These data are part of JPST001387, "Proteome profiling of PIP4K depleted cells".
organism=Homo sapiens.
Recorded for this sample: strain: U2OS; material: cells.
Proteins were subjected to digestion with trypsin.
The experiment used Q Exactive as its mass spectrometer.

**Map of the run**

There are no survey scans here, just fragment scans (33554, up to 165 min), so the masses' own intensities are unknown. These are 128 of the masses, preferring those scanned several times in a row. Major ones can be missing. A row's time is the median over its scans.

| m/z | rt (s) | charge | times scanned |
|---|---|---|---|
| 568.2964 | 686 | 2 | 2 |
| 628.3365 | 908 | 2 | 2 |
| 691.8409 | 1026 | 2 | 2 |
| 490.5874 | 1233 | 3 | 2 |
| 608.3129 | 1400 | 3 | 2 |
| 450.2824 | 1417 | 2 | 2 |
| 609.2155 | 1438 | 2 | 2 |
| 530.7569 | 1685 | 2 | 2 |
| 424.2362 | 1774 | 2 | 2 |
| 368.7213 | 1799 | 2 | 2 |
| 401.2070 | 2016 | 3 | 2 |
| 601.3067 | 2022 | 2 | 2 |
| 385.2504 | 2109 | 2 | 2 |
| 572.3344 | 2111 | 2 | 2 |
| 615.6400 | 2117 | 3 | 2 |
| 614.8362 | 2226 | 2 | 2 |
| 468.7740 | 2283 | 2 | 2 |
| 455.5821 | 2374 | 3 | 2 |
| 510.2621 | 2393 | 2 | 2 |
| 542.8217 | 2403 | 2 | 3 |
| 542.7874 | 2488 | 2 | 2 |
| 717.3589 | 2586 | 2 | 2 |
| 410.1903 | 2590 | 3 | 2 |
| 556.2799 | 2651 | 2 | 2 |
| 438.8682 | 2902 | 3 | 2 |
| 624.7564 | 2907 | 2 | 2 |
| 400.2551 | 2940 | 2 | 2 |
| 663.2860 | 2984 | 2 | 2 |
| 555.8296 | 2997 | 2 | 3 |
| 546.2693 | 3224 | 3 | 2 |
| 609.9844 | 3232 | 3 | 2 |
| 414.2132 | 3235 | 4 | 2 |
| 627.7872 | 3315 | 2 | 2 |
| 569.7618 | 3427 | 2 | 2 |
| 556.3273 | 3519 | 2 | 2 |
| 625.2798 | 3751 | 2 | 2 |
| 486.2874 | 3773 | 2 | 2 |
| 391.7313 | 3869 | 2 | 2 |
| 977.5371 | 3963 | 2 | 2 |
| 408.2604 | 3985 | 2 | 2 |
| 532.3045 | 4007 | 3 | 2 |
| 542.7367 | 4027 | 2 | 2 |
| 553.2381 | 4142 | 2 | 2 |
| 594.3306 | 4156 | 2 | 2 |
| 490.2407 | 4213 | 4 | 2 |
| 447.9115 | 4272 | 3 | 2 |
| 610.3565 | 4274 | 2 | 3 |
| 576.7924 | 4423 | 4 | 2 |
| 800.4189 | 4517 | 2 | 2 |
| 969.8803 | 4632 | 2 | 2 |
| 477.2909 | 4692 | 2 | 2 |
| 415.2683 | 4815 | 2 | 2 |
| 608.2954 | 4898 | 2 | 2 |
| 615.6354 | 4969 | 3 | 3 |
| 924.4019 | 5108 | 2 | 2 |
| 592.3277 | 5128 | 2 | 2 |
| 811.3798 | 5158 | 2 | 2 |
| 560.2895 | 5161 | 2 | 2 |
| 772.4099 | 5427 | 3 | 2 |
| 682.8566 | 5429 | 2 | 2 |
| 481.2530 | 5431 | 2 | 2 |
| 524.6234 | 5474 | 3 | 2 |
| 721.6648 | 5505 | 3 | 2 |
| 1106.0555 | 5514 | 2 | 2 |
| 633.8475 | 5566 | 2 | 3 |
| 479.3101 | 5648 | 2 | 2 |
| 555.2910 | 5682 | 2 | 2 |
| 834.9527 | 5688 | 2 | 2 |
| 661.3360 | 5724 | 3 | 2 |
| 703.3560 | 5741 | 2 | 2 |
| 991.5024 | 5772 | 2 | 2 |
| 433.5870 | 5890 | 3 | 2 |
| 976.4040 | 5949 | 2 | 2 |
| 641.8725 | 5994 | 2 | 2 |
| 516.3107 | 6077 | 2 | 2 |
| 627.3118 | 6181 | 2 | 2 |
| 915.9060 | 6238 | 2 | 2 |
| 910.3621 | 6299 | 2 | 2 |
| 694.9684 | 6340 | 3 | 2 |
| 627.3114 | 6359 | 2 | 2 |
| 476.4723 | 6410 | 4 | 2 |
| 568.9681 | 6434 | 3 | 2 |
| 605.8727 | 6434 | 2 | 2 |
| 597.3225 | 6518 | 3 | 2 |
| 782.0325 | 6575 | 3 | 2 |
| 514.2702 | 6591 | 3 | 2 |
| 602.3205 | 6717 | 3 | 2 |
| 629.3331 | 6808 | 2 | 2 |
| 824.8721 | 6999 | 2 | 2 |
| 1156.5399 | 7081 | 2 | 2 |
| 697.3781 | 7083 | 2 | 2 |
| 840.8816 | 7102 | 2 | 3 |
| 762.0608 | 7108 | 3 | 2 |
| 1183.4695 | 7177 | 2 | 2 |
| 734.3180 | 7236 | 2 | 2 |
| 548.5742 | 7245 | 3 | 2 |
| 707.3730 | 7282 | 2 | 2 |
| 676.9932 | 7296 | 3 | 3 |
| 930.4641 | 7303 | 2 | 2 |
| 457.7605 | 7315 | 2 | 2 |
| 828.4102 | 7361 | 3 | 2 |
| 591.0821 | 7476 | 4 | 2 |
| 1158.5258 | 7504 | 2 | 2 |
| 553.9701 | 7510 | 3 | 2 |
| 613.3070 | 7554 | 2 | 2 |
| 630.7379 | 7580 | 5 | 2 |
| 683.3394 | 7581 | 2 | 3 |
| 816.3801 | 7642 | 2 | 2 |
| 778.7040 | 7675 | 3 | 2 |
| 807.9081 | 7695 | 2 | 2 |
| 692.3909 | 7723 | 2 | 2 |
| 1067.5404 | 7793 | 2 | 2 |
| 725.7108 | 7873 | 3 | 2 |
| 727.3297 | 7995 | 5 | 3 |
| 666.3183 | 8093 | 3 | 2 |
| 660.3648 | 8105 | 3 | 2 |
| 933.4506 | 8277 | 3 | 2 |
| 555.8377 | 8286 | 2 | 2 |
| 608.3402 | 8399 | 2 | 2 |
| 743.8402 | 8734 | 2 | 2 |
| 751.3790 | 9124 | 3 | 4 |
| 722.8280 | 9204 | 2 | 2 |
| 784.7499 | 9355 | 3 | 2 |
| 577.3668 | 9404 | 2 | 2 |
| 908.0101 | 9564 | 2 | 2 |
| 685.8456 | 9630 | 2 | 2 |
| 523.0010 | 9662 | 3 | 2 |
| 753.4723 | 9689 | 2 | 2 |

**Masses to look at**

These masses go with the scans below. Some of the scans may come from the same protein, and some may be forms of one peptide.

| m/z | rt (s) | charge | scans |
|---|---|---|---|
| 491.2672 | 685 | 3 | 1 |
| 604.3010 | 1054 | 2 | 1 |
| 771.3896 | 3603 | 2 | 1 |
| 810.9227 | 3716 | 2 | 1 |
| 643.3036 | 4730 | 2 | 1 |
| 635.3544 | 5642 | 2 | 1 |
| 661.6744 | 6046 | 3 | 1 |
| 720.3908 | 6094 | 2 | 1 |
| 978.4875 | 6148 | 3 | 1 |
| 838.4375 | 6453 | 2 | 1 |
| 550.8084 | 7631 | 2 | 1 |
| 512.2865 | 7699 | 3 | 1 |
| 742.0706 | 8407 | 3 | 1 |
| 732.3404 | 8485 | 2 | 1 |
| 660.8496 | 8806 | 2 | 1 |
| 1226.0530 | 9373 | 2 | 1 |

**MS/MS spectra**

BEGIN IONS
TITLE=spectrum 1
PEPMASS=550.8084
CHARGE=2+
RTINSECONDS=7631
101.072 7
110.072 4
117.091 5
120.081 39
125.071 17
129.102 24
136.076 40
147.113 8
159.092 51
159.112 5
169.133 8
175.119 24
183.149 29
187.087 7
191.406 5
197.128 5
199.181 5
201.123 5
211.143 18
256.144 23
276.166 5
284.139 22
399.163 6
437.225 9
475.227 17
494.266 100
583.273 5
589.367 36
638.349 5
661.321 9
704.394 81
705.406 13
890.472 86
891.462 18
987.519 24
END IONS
Interpreted peaks:
175.119: y1 +R
276.166: y2 +T
589.367: y5 +SLL
704.394: y6 +D
890.472: y7 +W
987.519: y8 +P
494.266: y8²⁺
211.143: b2 +LP
437.225: y7-NH3²⁺
183.149: a2
201.123: internal SL
256.144: internal PW-CO
284.139: internal PW
399.163: internal PWD
159.092: Imm-W
Assignment: LPWDSLLTR
P(correct): 0.99
Lower-ranked matches: none
From: Eukaryotic translation initiation factor 2D (EIF2D, P41214)

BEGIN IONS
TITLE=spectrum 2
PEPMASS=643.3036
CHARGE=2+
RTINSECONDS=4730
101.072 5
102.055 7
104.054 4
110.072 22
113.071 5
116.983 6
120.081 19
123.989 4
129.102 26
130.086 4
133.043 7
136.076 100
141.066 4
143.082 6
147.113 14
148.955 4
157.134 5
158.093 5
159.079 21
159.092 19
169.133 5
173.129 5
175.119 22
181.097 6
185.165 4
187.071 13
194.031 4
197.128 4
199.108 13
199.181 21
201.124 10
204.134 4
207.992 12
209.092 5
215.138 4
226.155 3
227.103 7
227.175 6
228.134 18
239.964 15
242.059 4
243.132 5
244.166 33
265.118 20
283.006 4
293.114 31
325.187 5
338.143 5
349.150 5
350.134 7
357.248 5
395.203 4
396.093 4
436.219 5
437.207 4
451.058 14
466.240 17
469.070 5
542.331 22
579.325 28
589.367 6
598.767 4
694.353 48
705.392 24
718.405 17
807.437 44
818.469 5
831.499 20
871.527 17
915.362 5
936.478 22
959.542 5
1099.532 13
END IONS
Interpreted peaks:
175.119: y1 +R
395.203: y3 +GY
466.240: y4 +A
579.325: y5 +I
694.353: y6 +D
807.437: y7 +I
936.478: y8 +E
1099.532: y9 +Y
187.071: b2 +GE
350.134: b3 +Y
158.093: y1-NH3
159.079: a2
102.055: Imm-E
136.076: Imm-Y
Assignment: GEYEIDIAGYR
P(correct): 0.99
Lower-ranked matches: none
From: Pyruvate dehydrogenase phosphatase regulatory subunit, mitochondrial (PDPR, Q8NCN5)

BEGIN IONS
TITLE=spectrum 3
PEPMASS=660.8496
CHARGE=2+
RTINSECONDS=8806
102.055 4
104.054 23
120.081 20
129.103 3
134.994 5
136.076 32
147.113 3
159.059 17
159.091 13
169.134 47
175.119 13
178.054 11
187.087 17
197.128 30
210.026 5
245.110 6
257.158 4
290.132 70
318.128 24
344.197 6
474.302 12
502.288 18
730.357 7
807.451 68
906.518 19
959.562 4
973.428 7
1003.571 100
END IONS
Interpreted peaks:
175.119: y1 +R
474.302: y4 +TVV
807.451: y6 +FW
906.518: y7 +V
1003.571: y8 +P
502.288: y8²⁺
318.128: b2 +MW
257.158: y2-NH3
290.132: a2
169.134: internal PV-CO
197.128: internal PV
344.197: internal PVF
104.054: Imm-M
120.081: Imm-F
159.091: Imm-W
Assignment: MWPVFWTVVR
P(correct): 0.99
Lower-ranked matches: none
From: Small integral membrane protein 12 (SMIM12, Q96EX1)

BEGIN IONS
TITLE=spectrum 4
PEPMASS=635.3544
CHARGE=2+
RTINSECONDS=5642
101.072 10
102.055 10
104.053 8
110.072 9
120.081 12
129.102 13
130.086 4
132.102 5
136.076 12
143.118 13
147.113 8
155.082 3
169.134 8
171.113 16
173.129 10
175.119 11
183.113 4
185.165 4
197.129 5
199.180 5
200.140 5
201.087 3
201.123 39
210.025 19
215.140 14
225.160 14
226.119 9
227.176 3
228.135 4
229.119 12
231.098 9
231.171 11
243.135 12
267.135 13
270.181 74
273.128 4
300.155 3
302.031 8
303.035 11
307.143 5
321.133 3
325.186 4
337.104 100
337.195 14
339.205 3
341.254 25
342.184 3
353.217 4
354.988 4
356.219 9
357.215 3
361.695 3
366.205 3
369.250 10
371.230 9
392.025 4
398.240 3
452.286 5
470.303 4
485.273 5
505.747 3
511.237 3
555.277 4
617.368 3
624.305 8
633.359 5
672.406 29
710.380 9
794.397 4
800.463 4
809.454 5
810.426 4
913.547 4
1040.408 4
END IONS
Interpreted peaks:
132.102: y1 +L
231.171: y2 +V
171.113: b2 +AV
270.181: b3 +V
398.240: b4 +Q
485.273: b5 +S
710.380: b7 +PQ
809.454: b8 +V
143.118: a2
101.072: Imm-Q
102.055: Imm-E
Assignment: AVVQSPQVTEVL
P(correct): 0.99
Lower-ranked matches: none
From: MAP7 domain-containing protein 1 (MAP7D1, Q3KQU3)

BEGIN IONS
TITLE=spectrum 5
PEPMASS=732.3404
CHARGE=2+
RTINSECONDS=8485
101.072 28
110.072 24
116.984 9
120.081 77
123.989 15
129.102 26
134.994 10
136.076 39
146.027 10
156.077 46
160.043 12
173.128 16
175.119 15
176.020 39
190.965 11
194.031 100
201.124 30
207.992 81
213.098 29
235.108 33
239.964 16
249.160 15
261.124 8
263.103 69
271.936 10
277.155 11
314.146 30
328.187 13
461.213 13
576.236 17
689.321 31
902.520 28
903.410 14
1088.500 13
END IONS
Interpreted peaks:
156.077: y1 +H
213.098: y2 +G
314.146: y3 +T
461.213: y4 +F
576.236: y5 +D
689.321: y6 +I
903.410: y8 +DV
1088.500: y10 +GQ
263.103: b2 +FD
235.108: a2
328.187: internal DVI
101.072: Imm-Q
110.072: Imm-H
120.081: Imm-F
Assignment: FDLGQDVIDFTGH
P(correct): 0.99
Lower-ranked matches: none
From: Rab GDP dissociation inhibitor beta (GDI2, P50395) (or a close relative)

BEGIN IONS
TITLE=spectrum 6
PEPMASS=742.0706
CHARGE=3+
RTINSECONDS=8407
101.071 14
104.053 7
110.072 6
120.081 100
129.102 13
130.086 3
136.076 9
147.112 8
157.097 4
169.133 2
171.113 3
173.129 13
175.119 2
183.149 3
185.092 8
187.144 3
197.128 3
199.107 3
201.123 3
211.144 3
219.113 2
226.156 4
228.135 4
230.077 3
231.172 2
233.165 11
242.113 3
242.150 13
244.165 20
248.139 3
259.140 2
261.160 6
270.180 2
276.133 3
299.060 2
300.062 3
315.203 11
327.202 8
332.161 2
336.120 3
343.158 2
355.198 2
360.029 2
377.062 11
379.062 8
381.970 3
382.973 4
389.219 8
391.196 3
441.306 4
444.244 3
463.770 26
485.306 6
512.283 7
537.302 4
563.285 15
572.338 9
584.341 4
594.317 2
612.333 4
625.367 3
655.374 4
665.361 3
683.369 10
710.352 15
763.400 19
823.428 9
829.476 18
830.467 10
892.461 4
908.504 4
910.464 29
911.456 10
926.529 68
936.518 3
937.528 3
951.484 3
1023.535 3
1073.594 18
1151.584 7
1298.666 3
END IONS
Interpreted peaks:
147.112: y1 +K
244.165: y2 +P
315.203: y3 +A
485.306: y5 +GL
572.338: y6 +S
829.476: y9 +SGL
926.529: y10 +P
463.770: y10²⁺
1073.594: y11 +F
537.302: y11²⁺
201.123: b2 +SI
444.244: b4 +KD
763.400: b7 +YGV
910.464: b8 +F
512.283: b9²⁺ +I
1298.666: b11 +QF
129.102: y1-H2O
130.086: y1-NH3
226.156: y2-H2O
892.461: b8-H2O
173.129: a2
157.097: internal GV
171.113: internal GL
185.092: internal PS
233.165: internal FI-CO
242.113: internal PSG
242.150: internal IQ
248.139: internal QF-CO
261.160: internal FI
276.133: internal QF
332.161: internal FPS
336.120: internal DYG
355.198: internal PSGL
389.219: internal FIQ
101.071: Imm-Q
120.081: Imm-F
136.076: Imm-Y
Assignment: SIKDYGVFIQFPSGLSGLAPK
P(correct): 0.99
Lower-ranked matches: none
From: Protein RRP5 homolog (PDCD11, Q14690)

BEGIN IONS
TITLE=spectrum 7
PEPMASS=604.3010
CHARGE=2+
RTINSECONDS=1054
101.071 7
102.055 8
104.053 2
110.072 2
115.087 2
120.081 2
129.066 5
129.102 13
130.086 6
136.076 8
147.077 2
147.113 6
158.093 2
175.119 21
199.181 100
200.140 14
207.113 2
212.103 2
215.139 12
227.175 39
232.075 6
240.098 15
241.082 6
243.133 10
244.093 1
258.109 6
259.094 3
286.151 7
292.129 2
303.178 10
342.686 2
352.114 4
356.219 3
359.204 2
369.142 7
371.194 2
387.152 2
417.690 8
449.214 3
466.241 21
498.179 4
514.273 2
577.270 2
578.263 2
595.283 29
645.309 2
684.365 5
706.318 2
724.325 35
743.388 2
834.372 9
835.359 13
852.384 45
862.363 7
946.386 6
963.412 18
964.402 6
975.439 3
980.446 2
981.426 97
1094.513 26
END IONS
Interpreted peaks:
175.119: y1 +R
303.178: y2 +Q
466.241: y3 +Y
595.283: y4 +E
724.325: y5 +E
852.384: y6 +Q
981.426: y7 +E
1094.513: y8 +L
227.175: b2 +IL
356.219: b3 +E
158.093: y1-NH3
286.151: y2-NH3
449.214: y3-NH3
577.270: y4-H2O
578.263: y4-NH3
706.318: y5-H2O
834.372: y6-H2O
835.359: y6-NH3
417.690: y6-H2O²⁺
963.412: y7-H2O
964.402: y7-NH3
199.181: a2
215.139: internal LE-CO
240.098: internal EQ-H2O
241.082: internal EE-H2O
243.133: internal LE
258.109: internal EQ
259.094: internal EE
292.129: internal YQ
369.142: internal EQE-H2O
371.194: internal LEQ
387.152: internal EQE
101.071: Imm-Q
102.055: Imm-E
136.076: Imm-Y
Assignment: ILEQEEYQR
P(correct): 0.99
Lower-ranked matches: none
From: Myosin-9 (MYH9, P35579) (or a close relative)

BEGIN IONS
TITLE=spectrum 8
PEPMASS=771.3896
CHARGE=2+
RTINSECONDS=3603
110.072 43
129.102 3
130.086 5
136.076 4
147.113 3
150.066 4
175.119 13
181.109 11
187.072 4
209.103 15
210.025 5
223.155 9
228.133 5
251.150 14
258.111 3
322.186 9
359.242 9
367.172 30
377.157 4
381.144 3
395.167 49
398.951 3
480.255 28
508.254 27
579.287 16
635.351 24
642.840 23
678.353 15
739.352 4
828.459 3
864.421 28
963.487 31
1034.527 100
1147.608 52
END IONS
Interpreted peaks:
175.119: y1 +R
359.242: y3 +LA
635.351: y5 +FE
864.421: y7 +ND
963.487: y8 +V
1034.527: y9 +A
1147.608: y10 +L
642.840: y11²⁺ +H
187.072: b2 +GE
258.111: b3 +A
395.167: b4 +H
508.254: b5 +L
579.287: b6 +A
678.353: b7 +V
377.157: b4-H2O
367.172: a4
480.255: a5
181.109: internal AH-CO
209.103: internal AH
223.155: internal HL-CO
251.150: internal HL
322.186: internal AHL
110.072: Imm-H
Assignment: GEAHLAVNDFELAR
P(correct): 0.99
Lower-ranked matches: none
From: Peptidyl-prolyl cis-trans isomerase FKBP4 (FKBP4, Q02790)

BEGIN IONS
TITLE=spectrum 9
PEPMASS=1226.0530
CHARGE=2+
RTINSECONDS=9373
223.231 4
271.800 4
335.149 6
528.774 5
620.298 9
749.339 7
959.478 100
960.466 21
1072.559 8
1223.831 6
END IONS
Interpreted peaks:
335.149: y2 +C(+57.02)R
959.478: b9
Assignment: EGPPAHKLEM(+15.99)PRQPDC(+57.02)QEC(+57.02)R
P(correct): 0.60
Lower-ranked matches: none
From: DNA excision repair protein ERCC-6-like 2 (ERCC6L2, Q5T890), if the peptide is right

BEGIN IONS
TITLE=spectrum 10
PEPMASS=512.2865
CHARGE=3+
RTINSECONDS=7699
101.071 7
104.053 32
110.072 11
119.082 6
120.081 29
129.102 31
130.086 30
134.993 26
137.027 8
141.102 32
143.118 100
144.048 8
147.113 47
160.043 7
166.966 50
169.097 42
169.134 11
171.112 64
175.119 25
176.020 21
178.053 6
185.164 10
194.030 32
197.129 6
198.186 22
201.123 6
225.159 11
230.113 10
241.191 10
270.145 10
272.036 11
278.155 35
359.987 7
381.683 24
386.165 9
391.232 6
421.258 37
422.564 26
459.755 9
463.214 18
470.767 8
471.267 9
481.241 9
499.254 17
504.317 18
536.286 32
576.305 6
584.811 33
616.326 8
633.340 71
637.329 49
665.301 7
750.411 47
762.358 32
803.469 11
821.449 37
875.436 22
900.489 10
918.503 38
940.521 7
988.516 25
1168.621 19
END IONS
Interpreted peaks:
147.113: y1 +K
278.155: y2 +M
391.232: y3 +L
504.317: y4 +I
803.469: y7 +LAD
940.521: y8 +H
470.767: y8²⁺
536.286: y9²⁺ +M
1168.621: y10 +P
584.811: y10²⁺
633.340: y11²⁺ +P
422.564: y11³⁺
171.112: b2 +GL
129.102: y1-H2O
130.086: y1-NH3
576.305: y10-NH3²⁺
143.118: a2
463.214: internal PPMH
104.053: Imm-M
110.072: Imm-H
Assignment: GLVPPMHLADILMK
P(correct): 0.99
Lower-ranked matches: none
From: Protein RRP5 homolog (PDCD11, Q14690)

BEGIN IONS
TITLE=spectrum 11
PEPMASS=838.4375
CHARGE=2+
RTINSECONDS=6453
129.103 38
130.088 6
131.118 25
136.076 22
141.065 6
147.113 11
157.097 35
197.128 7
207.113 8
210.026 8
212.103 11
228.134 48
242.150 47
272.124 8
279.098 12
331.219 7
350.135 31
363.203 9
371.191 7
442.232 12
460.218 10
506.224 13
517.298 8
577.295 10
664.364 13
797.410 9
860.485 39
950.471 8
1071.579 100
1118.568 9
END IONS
Interpreted peaks:
147.113: y1 +K
517.298: y4 +LEQ
664.364: y5 +F
860.485: y7 +PV
1071.579: y9 +PN
157.097: b2 +GV
228.134: b3 +A
506.224: b5 +YD
130.088: y1-NH3
129.103: a2
197.128: internal VP
212.103: internal PN
279.098: internal YD
350.135: internal AYD
371.191: internal LEQ
136.076: Imm-Y
Assignment: GVAYDVPNPVFLEQK
P(correct): 0.99
Lower-ranked matches: none
From: Lanosterol 14-alpha demethylase (CYP51A1, Q16850)

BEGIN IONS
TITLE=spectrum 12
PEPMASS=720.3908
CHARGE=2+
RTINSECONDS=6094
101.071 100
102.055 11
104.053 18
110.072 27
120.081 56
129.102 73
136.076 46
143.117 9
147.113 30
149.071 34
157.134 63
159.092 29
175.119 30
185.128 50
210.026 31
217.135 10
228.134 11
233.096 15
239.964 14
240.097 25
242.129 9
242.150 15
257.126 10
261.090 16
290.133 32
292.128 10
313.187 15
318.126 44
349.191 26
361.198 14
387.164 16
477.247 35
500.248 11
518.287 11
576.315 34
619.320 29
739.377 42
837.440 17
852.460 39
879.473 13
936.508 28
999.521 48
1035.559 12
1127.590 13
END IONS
Interpreted peaks:
147.113: y1 +K
349.191: y3 +MA
477.247: y4 +Q
576.315: y5 +V
739.377: y6 +Y
852.460: y7 +L
999.521: y8 +F
1127.590: y9 +Q
185.128: b2 +AL
313.187: b3 +Q
129.102: y1-H2O
157.134: a2
228.134: internal VQ
242.150: internal LQ
101.071: Imm-Q
104.053: Imm-M
120.081: Imm-F
136.076: Imm-Y
Assignment: ALQQFLYVQMAK
P(correct): 0.99
Lower-ranked matches: none
From: Transcription elongation factor SPT6 (SUPT6H, Q7KZ85)

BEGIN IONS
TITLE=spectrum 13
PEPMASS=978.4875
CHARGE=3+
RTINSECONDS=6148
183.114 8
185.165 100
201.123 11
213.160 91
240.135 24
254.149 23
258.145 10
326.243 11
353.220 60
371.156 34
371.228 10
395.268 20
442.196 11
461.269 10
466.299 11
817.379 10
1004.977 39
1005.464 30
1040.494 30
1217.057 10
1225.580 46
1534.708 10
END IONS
Interpreted peaks:
461.269: y4
1534.708: y13
1004.977: y17²⁺
1040.494: y18²⁺ +A
1225.580: y22²⁺
213.160: b2 +VI
326.243: b3 +I
1217.057: y22-NH3²⁺
395.268: b4-H2O
466.299: b5-H2O
185.165: a2
183.114: internal IS-H2O
201.123: internal IS
240.135: internal EK-H2O
258.145: internal EK
371.156: internal PSAD
Assignment: VIISAPSADAPMFVMGVNHEKYDNSLK
P(correct): 0.90
Lower-ranked matches: none
From: Glyceraldehyde-3-phosphate dehydrogenase (GAPDH, P04406)

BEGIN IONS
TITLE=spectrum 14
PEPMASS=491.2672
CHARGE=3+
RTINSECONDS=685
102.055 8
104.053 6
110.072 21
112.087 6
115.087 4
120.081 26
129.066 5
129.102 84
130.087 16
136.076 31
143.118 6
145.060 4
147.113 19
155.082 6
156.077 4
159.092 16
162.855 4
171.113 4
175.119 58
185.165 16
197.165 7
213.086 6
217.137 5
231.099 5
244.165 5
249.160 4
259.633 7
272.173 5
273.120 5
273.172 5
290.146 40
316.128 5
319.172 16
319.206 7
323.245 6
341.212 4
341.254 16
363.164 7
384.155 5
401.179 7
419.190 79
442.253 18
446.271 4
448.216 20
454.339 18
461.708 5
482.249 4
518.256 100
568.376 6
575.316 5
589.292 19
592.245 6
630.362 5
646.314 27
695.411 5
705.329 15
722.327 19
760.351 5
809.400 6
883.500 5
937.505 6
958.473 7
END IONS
Interpreted peaks:
175.119: y1 +R
290.146: y2 +D
419.190: y3 +E
518.256: y4 +V
259.633: y4²⁺
589.292: y5 +A
646.314: y6 +G
760.351: y7 +N
341.254: b3 +KLV
454.339: b4 +I
568.376: b5 +N
883.500: b9
442.253: b9²⁺
273.120: y2-NH3
401.179: y3-H2O
323.245: b3-H2O
319.206: b6-H2O²⁺
695.411: b7-NH3
937.505: b10-NH3
129.066: internal GA
143.118: internal AV-CO
145.060: internal SG
171.113: internal AV
102.055: Imm-E
112.087: Imm-R-NH3
Assignment: KLVINSGNGAVEDR
P(correct): 0.99
Lower-ranked matches: none
From: CD44 antigen (CD44, P16070)

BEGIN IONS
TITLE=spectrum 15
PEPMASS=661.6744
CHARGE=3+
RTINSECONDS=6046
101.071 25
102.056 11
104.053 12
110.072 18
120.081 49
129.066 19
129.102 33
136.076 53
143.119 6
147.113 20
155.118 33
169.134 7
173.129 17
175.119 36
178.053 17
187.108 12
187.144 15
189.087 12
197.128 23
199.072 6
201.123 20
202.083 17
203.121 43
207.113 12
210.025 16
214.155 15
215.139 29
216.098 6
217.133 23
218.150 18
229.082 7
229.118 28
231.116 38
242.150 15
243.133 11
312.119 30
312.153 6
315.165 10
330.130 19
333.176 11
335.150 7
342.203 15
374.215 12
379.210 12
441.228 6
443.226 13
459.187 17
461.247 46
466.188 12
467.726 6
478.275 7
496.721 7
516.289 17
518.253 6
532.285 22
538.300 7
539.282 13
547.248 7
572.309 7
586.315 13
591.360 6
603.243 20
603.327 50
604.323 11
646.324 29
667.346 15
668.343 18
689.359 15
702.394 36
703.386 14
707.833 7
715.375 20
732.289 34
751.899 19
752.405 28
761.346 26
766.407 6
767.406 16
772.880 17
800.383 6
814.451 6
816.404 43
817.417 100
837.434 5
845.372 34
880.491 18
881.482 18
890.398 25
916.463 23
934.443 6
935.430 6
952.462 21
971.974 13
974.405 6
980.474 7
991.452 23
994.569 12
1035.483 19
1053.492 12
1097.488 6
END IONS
Interpreted peaks:
175.119: y1 +R
516.289: y4 +NLN
603.327: y5 +S
702.394: y6 +V
817.417: y7 +D
242.150: b2 +QI
379.210: b3 +H
478.275: b4 +V
591.360: b5 +I
837.434: b7 +DM
952.462: b8 +D
1053.492: b9 +T
800.383: y7-NH3
461.247: b4-NH3
689.359: b6-NH3
934.443: b8-H2O
935.430: b8-NH3
467.726: b8-H2O²⁺
1035.483: b9-H2O
518.253: b9-H2O²⁺
101.071: a1
214.155: a2
315.165: internal SNL
104.053: Imm-M
110.072: Imm-H
Assignment: QIHVIDMDTIDVSNLNR
P(correct): 0.90
Lower-ranked matches: none
From: NEDD8-activating enzyme E1 catalytic subunit (UBA3, Q8TBC4)

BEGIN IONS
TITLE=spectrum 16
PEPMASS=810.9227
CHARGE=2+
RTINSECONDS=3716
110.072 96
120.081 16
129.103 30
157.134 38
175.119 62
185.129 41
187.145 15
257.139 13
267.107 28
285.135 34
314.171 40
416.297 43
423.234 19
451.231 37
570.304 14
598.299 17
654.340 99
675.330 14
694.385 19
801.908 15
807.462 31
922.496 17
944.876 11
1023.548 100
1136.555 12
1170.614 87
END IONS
Interpreted peaks:
175.119: y1 +R
416.297: y3 +IK
694.385: y5 +YD
807.462: y6 +L
922.496: y7 +D
1023.548: y8 +T
1170.614: y9 +F
654.340: y10²⁺ +H
185.129: b2 +AL
314.171: b3 +E
451.231: b4 +H
598.299: b5 +F
157.134: a2
423.234: a4
570.304: a5
801.908: parent-H2O²⁺
257.139: internal HF-CO
267.107: internal EH
285.135: internal HF
110.072: Imm-H
120.081: Imm-F
Assignment: ALEHFTDLYDIKR
P(correct): 0.99
Lower-ranked matches: none
From: Clathrin heavy chain 1 (CLTC, Q00610)

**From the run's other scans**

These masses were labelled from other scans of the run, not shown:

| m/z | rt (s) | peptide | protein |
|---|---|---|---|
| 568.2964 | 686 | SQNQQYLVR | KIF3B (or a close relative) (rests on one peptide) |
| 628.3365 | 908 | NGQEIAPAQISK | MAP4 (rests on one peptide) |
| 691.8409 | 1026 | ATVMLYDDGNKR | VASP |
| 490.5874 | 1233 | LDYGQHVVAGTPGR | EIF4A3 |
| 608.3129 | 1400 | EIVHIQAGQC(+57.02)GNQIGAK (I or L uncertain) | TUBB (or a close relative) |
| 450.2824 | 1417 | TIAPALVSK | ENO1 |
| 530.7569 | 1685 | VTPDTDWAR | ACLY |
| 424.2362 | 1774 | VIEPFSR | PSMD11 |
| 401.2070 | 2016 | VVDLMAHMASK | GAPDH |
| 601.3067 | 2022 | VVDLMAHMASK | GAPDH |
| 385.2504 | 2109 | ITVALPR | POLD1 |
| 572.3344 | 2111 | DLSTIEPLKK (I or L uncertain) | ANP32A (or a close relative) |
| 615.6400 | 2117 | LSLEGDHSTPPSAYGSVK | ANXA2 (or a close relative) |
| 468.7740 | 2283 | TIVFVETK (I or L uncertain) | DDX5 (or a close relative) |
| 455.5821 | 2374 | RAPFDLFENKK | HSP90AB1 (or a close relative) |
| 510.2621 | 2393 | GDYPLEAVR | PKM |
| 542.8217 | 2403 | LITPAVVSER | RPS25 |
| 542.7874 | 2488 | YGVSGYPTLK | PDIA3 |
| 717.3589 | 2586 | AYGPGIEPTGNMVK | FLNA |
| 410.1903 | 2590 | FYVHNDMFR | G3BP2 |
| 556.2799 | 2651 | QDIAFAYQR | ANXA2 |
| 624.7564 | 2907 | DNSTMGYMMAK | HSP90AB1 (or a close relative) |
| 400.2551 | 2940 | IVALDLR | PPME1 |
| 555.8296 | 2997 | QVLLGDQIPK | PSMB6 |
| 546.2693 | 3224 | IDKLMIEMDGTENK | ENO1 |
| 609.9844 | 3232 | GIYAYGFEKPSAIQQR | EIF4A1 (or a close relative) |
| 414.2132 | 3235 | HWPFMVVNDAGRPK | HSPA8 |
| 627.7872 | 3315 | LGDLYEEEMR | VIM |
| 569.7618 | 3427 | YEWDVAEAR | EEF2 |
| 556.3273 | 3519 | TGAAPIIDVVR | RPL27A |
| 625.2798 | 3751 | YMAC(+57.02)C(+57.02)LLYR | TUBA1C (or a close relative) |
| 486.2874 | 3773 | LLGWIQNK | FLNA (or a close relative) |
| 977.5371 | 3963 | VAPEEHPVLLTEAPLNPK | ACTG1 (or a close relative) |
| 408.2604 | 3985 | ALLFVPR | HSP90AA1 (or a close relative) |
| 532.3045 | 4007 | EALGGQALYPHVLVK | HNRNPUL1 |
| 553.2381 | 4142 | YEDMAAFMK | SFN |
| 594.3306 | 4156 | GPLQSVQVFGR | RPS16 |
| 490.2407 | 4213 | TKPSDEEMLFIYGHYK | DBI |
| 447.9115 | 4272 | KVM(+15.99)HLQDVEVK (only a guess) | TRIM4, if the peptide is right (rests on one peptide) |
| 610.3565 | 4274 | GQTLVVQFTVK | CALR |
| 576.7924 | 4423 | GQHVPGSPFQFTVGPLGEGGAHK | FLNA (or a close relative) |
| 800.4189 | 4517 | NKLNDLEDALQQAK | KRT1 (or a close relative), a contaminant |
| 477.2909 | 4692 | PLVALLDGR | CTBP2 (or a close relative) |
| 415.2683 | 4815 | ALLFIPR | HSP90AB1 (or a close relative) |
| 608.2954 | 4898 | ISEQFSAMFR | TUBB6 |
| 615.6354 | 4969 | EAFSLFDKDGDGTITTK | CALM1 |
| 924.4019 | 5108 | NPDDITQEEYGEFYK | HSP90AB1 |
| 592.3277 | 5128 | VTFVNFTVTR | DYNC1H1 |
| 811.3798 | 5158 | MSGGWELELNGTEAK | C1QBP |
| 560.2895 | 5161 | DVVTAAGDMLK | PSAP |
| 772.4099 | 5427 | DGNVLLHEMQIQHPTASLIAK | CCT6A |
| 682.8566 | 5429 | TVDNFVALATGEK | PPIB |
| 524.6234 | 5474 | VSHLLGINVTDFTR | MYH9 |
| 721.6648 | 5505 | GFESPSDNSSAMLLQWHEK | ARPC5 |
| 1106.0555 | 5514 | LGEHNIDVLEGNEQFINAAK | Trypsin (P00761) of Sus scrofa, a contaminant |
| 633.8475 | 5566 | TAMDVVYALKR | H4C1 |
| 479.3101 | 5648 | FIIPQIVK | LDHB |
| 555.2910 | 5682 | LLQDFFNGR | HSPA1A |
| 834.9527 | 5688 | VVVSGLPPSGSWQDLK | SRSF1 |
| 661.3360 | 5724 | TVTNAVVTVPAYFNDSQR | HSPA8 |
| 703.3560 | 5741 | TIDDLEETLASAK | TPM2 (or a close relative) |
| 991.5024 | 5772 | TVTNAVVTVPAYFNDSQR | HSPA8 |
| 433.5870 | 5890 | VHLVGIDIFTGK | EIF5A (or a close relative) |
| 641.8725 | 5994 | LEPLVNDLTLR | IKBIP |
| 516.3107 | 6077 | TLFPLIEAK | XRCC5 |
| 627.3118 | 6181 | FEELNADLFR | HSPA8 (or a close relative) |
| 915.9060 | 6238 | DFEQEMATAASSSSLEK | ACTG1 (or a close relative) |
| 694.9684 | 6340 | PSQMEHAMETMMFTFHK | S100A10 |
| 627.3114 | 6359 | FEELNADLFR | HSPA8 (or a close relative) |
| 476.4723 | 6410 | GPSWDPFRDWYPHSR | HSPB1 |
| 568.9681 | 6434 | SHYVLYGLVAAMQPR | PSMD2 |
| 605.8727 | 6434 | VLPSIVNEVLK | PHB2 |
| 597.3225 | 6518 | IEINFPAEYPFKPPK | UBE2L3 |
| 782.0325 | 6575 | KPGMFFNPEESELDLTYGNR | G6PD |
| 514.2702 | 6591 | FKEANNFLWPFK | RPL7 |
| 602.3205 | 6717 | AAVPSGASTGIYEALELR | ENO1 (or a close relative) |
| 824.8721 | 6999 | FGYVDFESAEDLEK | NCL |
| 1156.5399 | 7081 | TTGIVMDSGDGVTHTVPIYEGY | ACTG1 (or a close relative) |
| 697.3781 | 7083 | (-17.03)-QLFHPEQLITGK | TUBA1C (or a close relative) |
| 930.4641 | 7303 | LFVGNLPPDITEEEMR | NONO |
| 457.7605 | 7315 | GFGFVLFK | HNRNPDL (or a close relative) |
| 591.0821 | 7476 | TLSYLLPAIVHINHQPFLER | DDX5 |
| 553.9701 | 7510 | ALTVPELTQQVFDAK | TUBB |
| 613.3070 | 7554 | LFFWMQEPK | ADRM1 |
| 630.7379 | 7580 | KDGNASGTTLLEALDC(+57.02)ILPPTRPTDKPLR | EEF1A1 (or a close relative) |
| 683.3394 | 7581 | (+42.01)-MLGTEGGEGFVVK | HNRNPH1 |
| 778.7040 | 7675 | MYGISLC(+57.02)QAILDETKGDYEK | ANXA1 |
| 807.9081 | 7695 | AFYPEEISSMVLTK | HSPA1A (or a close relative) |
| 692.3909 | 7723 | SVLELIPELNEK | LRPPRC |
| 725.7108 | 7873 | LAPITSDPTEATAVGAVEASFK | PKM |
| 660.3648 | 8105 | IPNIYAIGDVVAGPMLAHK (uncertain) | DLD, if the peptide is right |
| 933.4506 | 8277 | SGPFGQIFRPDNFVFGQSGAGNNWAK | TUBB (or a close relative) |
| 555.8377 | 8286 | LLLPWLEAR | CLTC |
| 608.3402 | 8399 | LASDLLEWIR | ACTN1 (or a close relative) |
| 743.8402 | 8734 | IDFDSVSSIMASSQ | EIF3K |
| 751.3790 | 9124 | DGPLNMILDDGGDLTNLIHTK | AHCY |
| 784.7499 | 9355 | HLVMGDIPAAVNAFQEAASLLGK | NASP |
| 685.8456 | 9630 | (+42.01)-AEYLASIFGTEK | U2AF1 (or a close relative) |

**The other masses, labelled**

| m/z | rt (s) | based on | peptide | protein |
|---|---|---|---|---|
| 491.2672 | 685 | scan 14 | KLVINSGNGAVEDR | CD44 |
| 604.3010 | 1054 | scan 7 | ILEQEEYQR | MYH9 (or a close relative) |
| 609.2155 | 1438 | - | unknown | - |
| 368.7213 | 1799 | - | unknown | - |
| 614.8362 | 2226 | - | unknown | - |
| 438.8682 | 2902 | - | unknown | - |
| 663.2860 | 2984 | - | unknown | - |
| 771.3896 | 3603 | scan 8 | GEAHLAVNDFELAR | FKBP4 |
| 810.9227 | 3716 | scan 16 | ALEHFTDLYDIKR | CLTC |
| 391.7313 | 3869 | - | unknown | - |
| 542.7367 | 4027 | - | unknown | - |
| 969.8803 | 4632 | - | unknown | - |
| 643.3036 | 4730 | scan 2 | GEYEIDIAGYR | PDPR |
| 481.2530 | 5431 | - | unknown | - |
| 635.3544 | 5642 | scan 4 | AVVQSPQVTEVL | MAP7D1 |
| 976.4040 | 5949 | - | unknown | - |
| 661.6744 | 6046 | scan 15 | QIHVIDMDTIDVSNLNR | UBA3 |
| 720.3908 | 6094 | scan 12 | ALQQFLYVQMAK | SUPT6H |
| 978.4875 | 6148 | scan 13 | VIISAPSADAPMFVMGVNHEKYDNSLK | GAPDH |
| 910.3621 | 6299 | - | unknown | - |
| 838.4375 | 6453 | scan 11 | GVAYDVPNPVFLEQK | CYP51A1 |
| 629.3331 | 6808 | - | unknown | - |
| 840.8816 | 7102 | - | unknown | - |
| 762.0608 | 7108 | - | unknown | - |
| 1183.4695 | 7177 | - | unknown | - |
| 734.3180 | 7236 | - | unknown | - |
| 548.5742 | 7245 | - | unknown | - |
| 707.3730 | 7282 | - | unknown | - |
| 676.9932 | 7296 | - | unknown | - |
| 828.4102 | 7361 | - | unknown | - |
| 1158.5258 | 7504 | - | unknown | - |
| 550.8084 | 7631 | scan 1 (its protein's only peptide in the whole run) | LPWDSLLTR | EIF2D (rests on one peptide) |
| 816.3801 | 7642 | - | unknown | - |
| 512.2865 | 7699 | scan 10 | GLVPPMHLADILMK | PDCD11 |
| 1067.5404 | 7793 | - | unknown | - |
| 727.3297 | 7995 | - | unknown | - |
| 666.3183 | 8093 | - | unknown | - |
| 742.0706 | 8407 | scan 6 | SIKDYGVFIQFPSGLSGLAPK | PDCD11 |
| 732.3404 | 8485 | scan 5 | FDLGQDVIDFTGH | GDI2 (or a close relative) |
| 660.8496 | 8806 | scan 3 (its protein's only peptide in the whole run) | MWPVFWTVVR | SMIM12 (rests on one peptide) |
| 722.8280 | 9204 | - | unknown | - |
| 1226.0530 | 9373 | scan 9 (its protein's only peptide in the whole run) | EGPPAHKLEM(+15.99)PRQPDC(+57.02)QEC(+57.02)R (uncertain) | ERCC6L2, if the peptide is right (rests on one peptide) |
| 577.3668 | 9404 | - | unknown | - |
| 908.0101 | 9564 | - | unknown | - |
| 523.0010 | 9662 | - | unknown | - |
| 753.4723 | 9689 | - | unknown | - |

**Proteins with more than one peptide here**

- Scans 6 and 10: 2 peptides of Protein RRP5 homolog (PDCD11, Q14690). These scans cover residues 478-491 and 738-758 of its 1871 residues.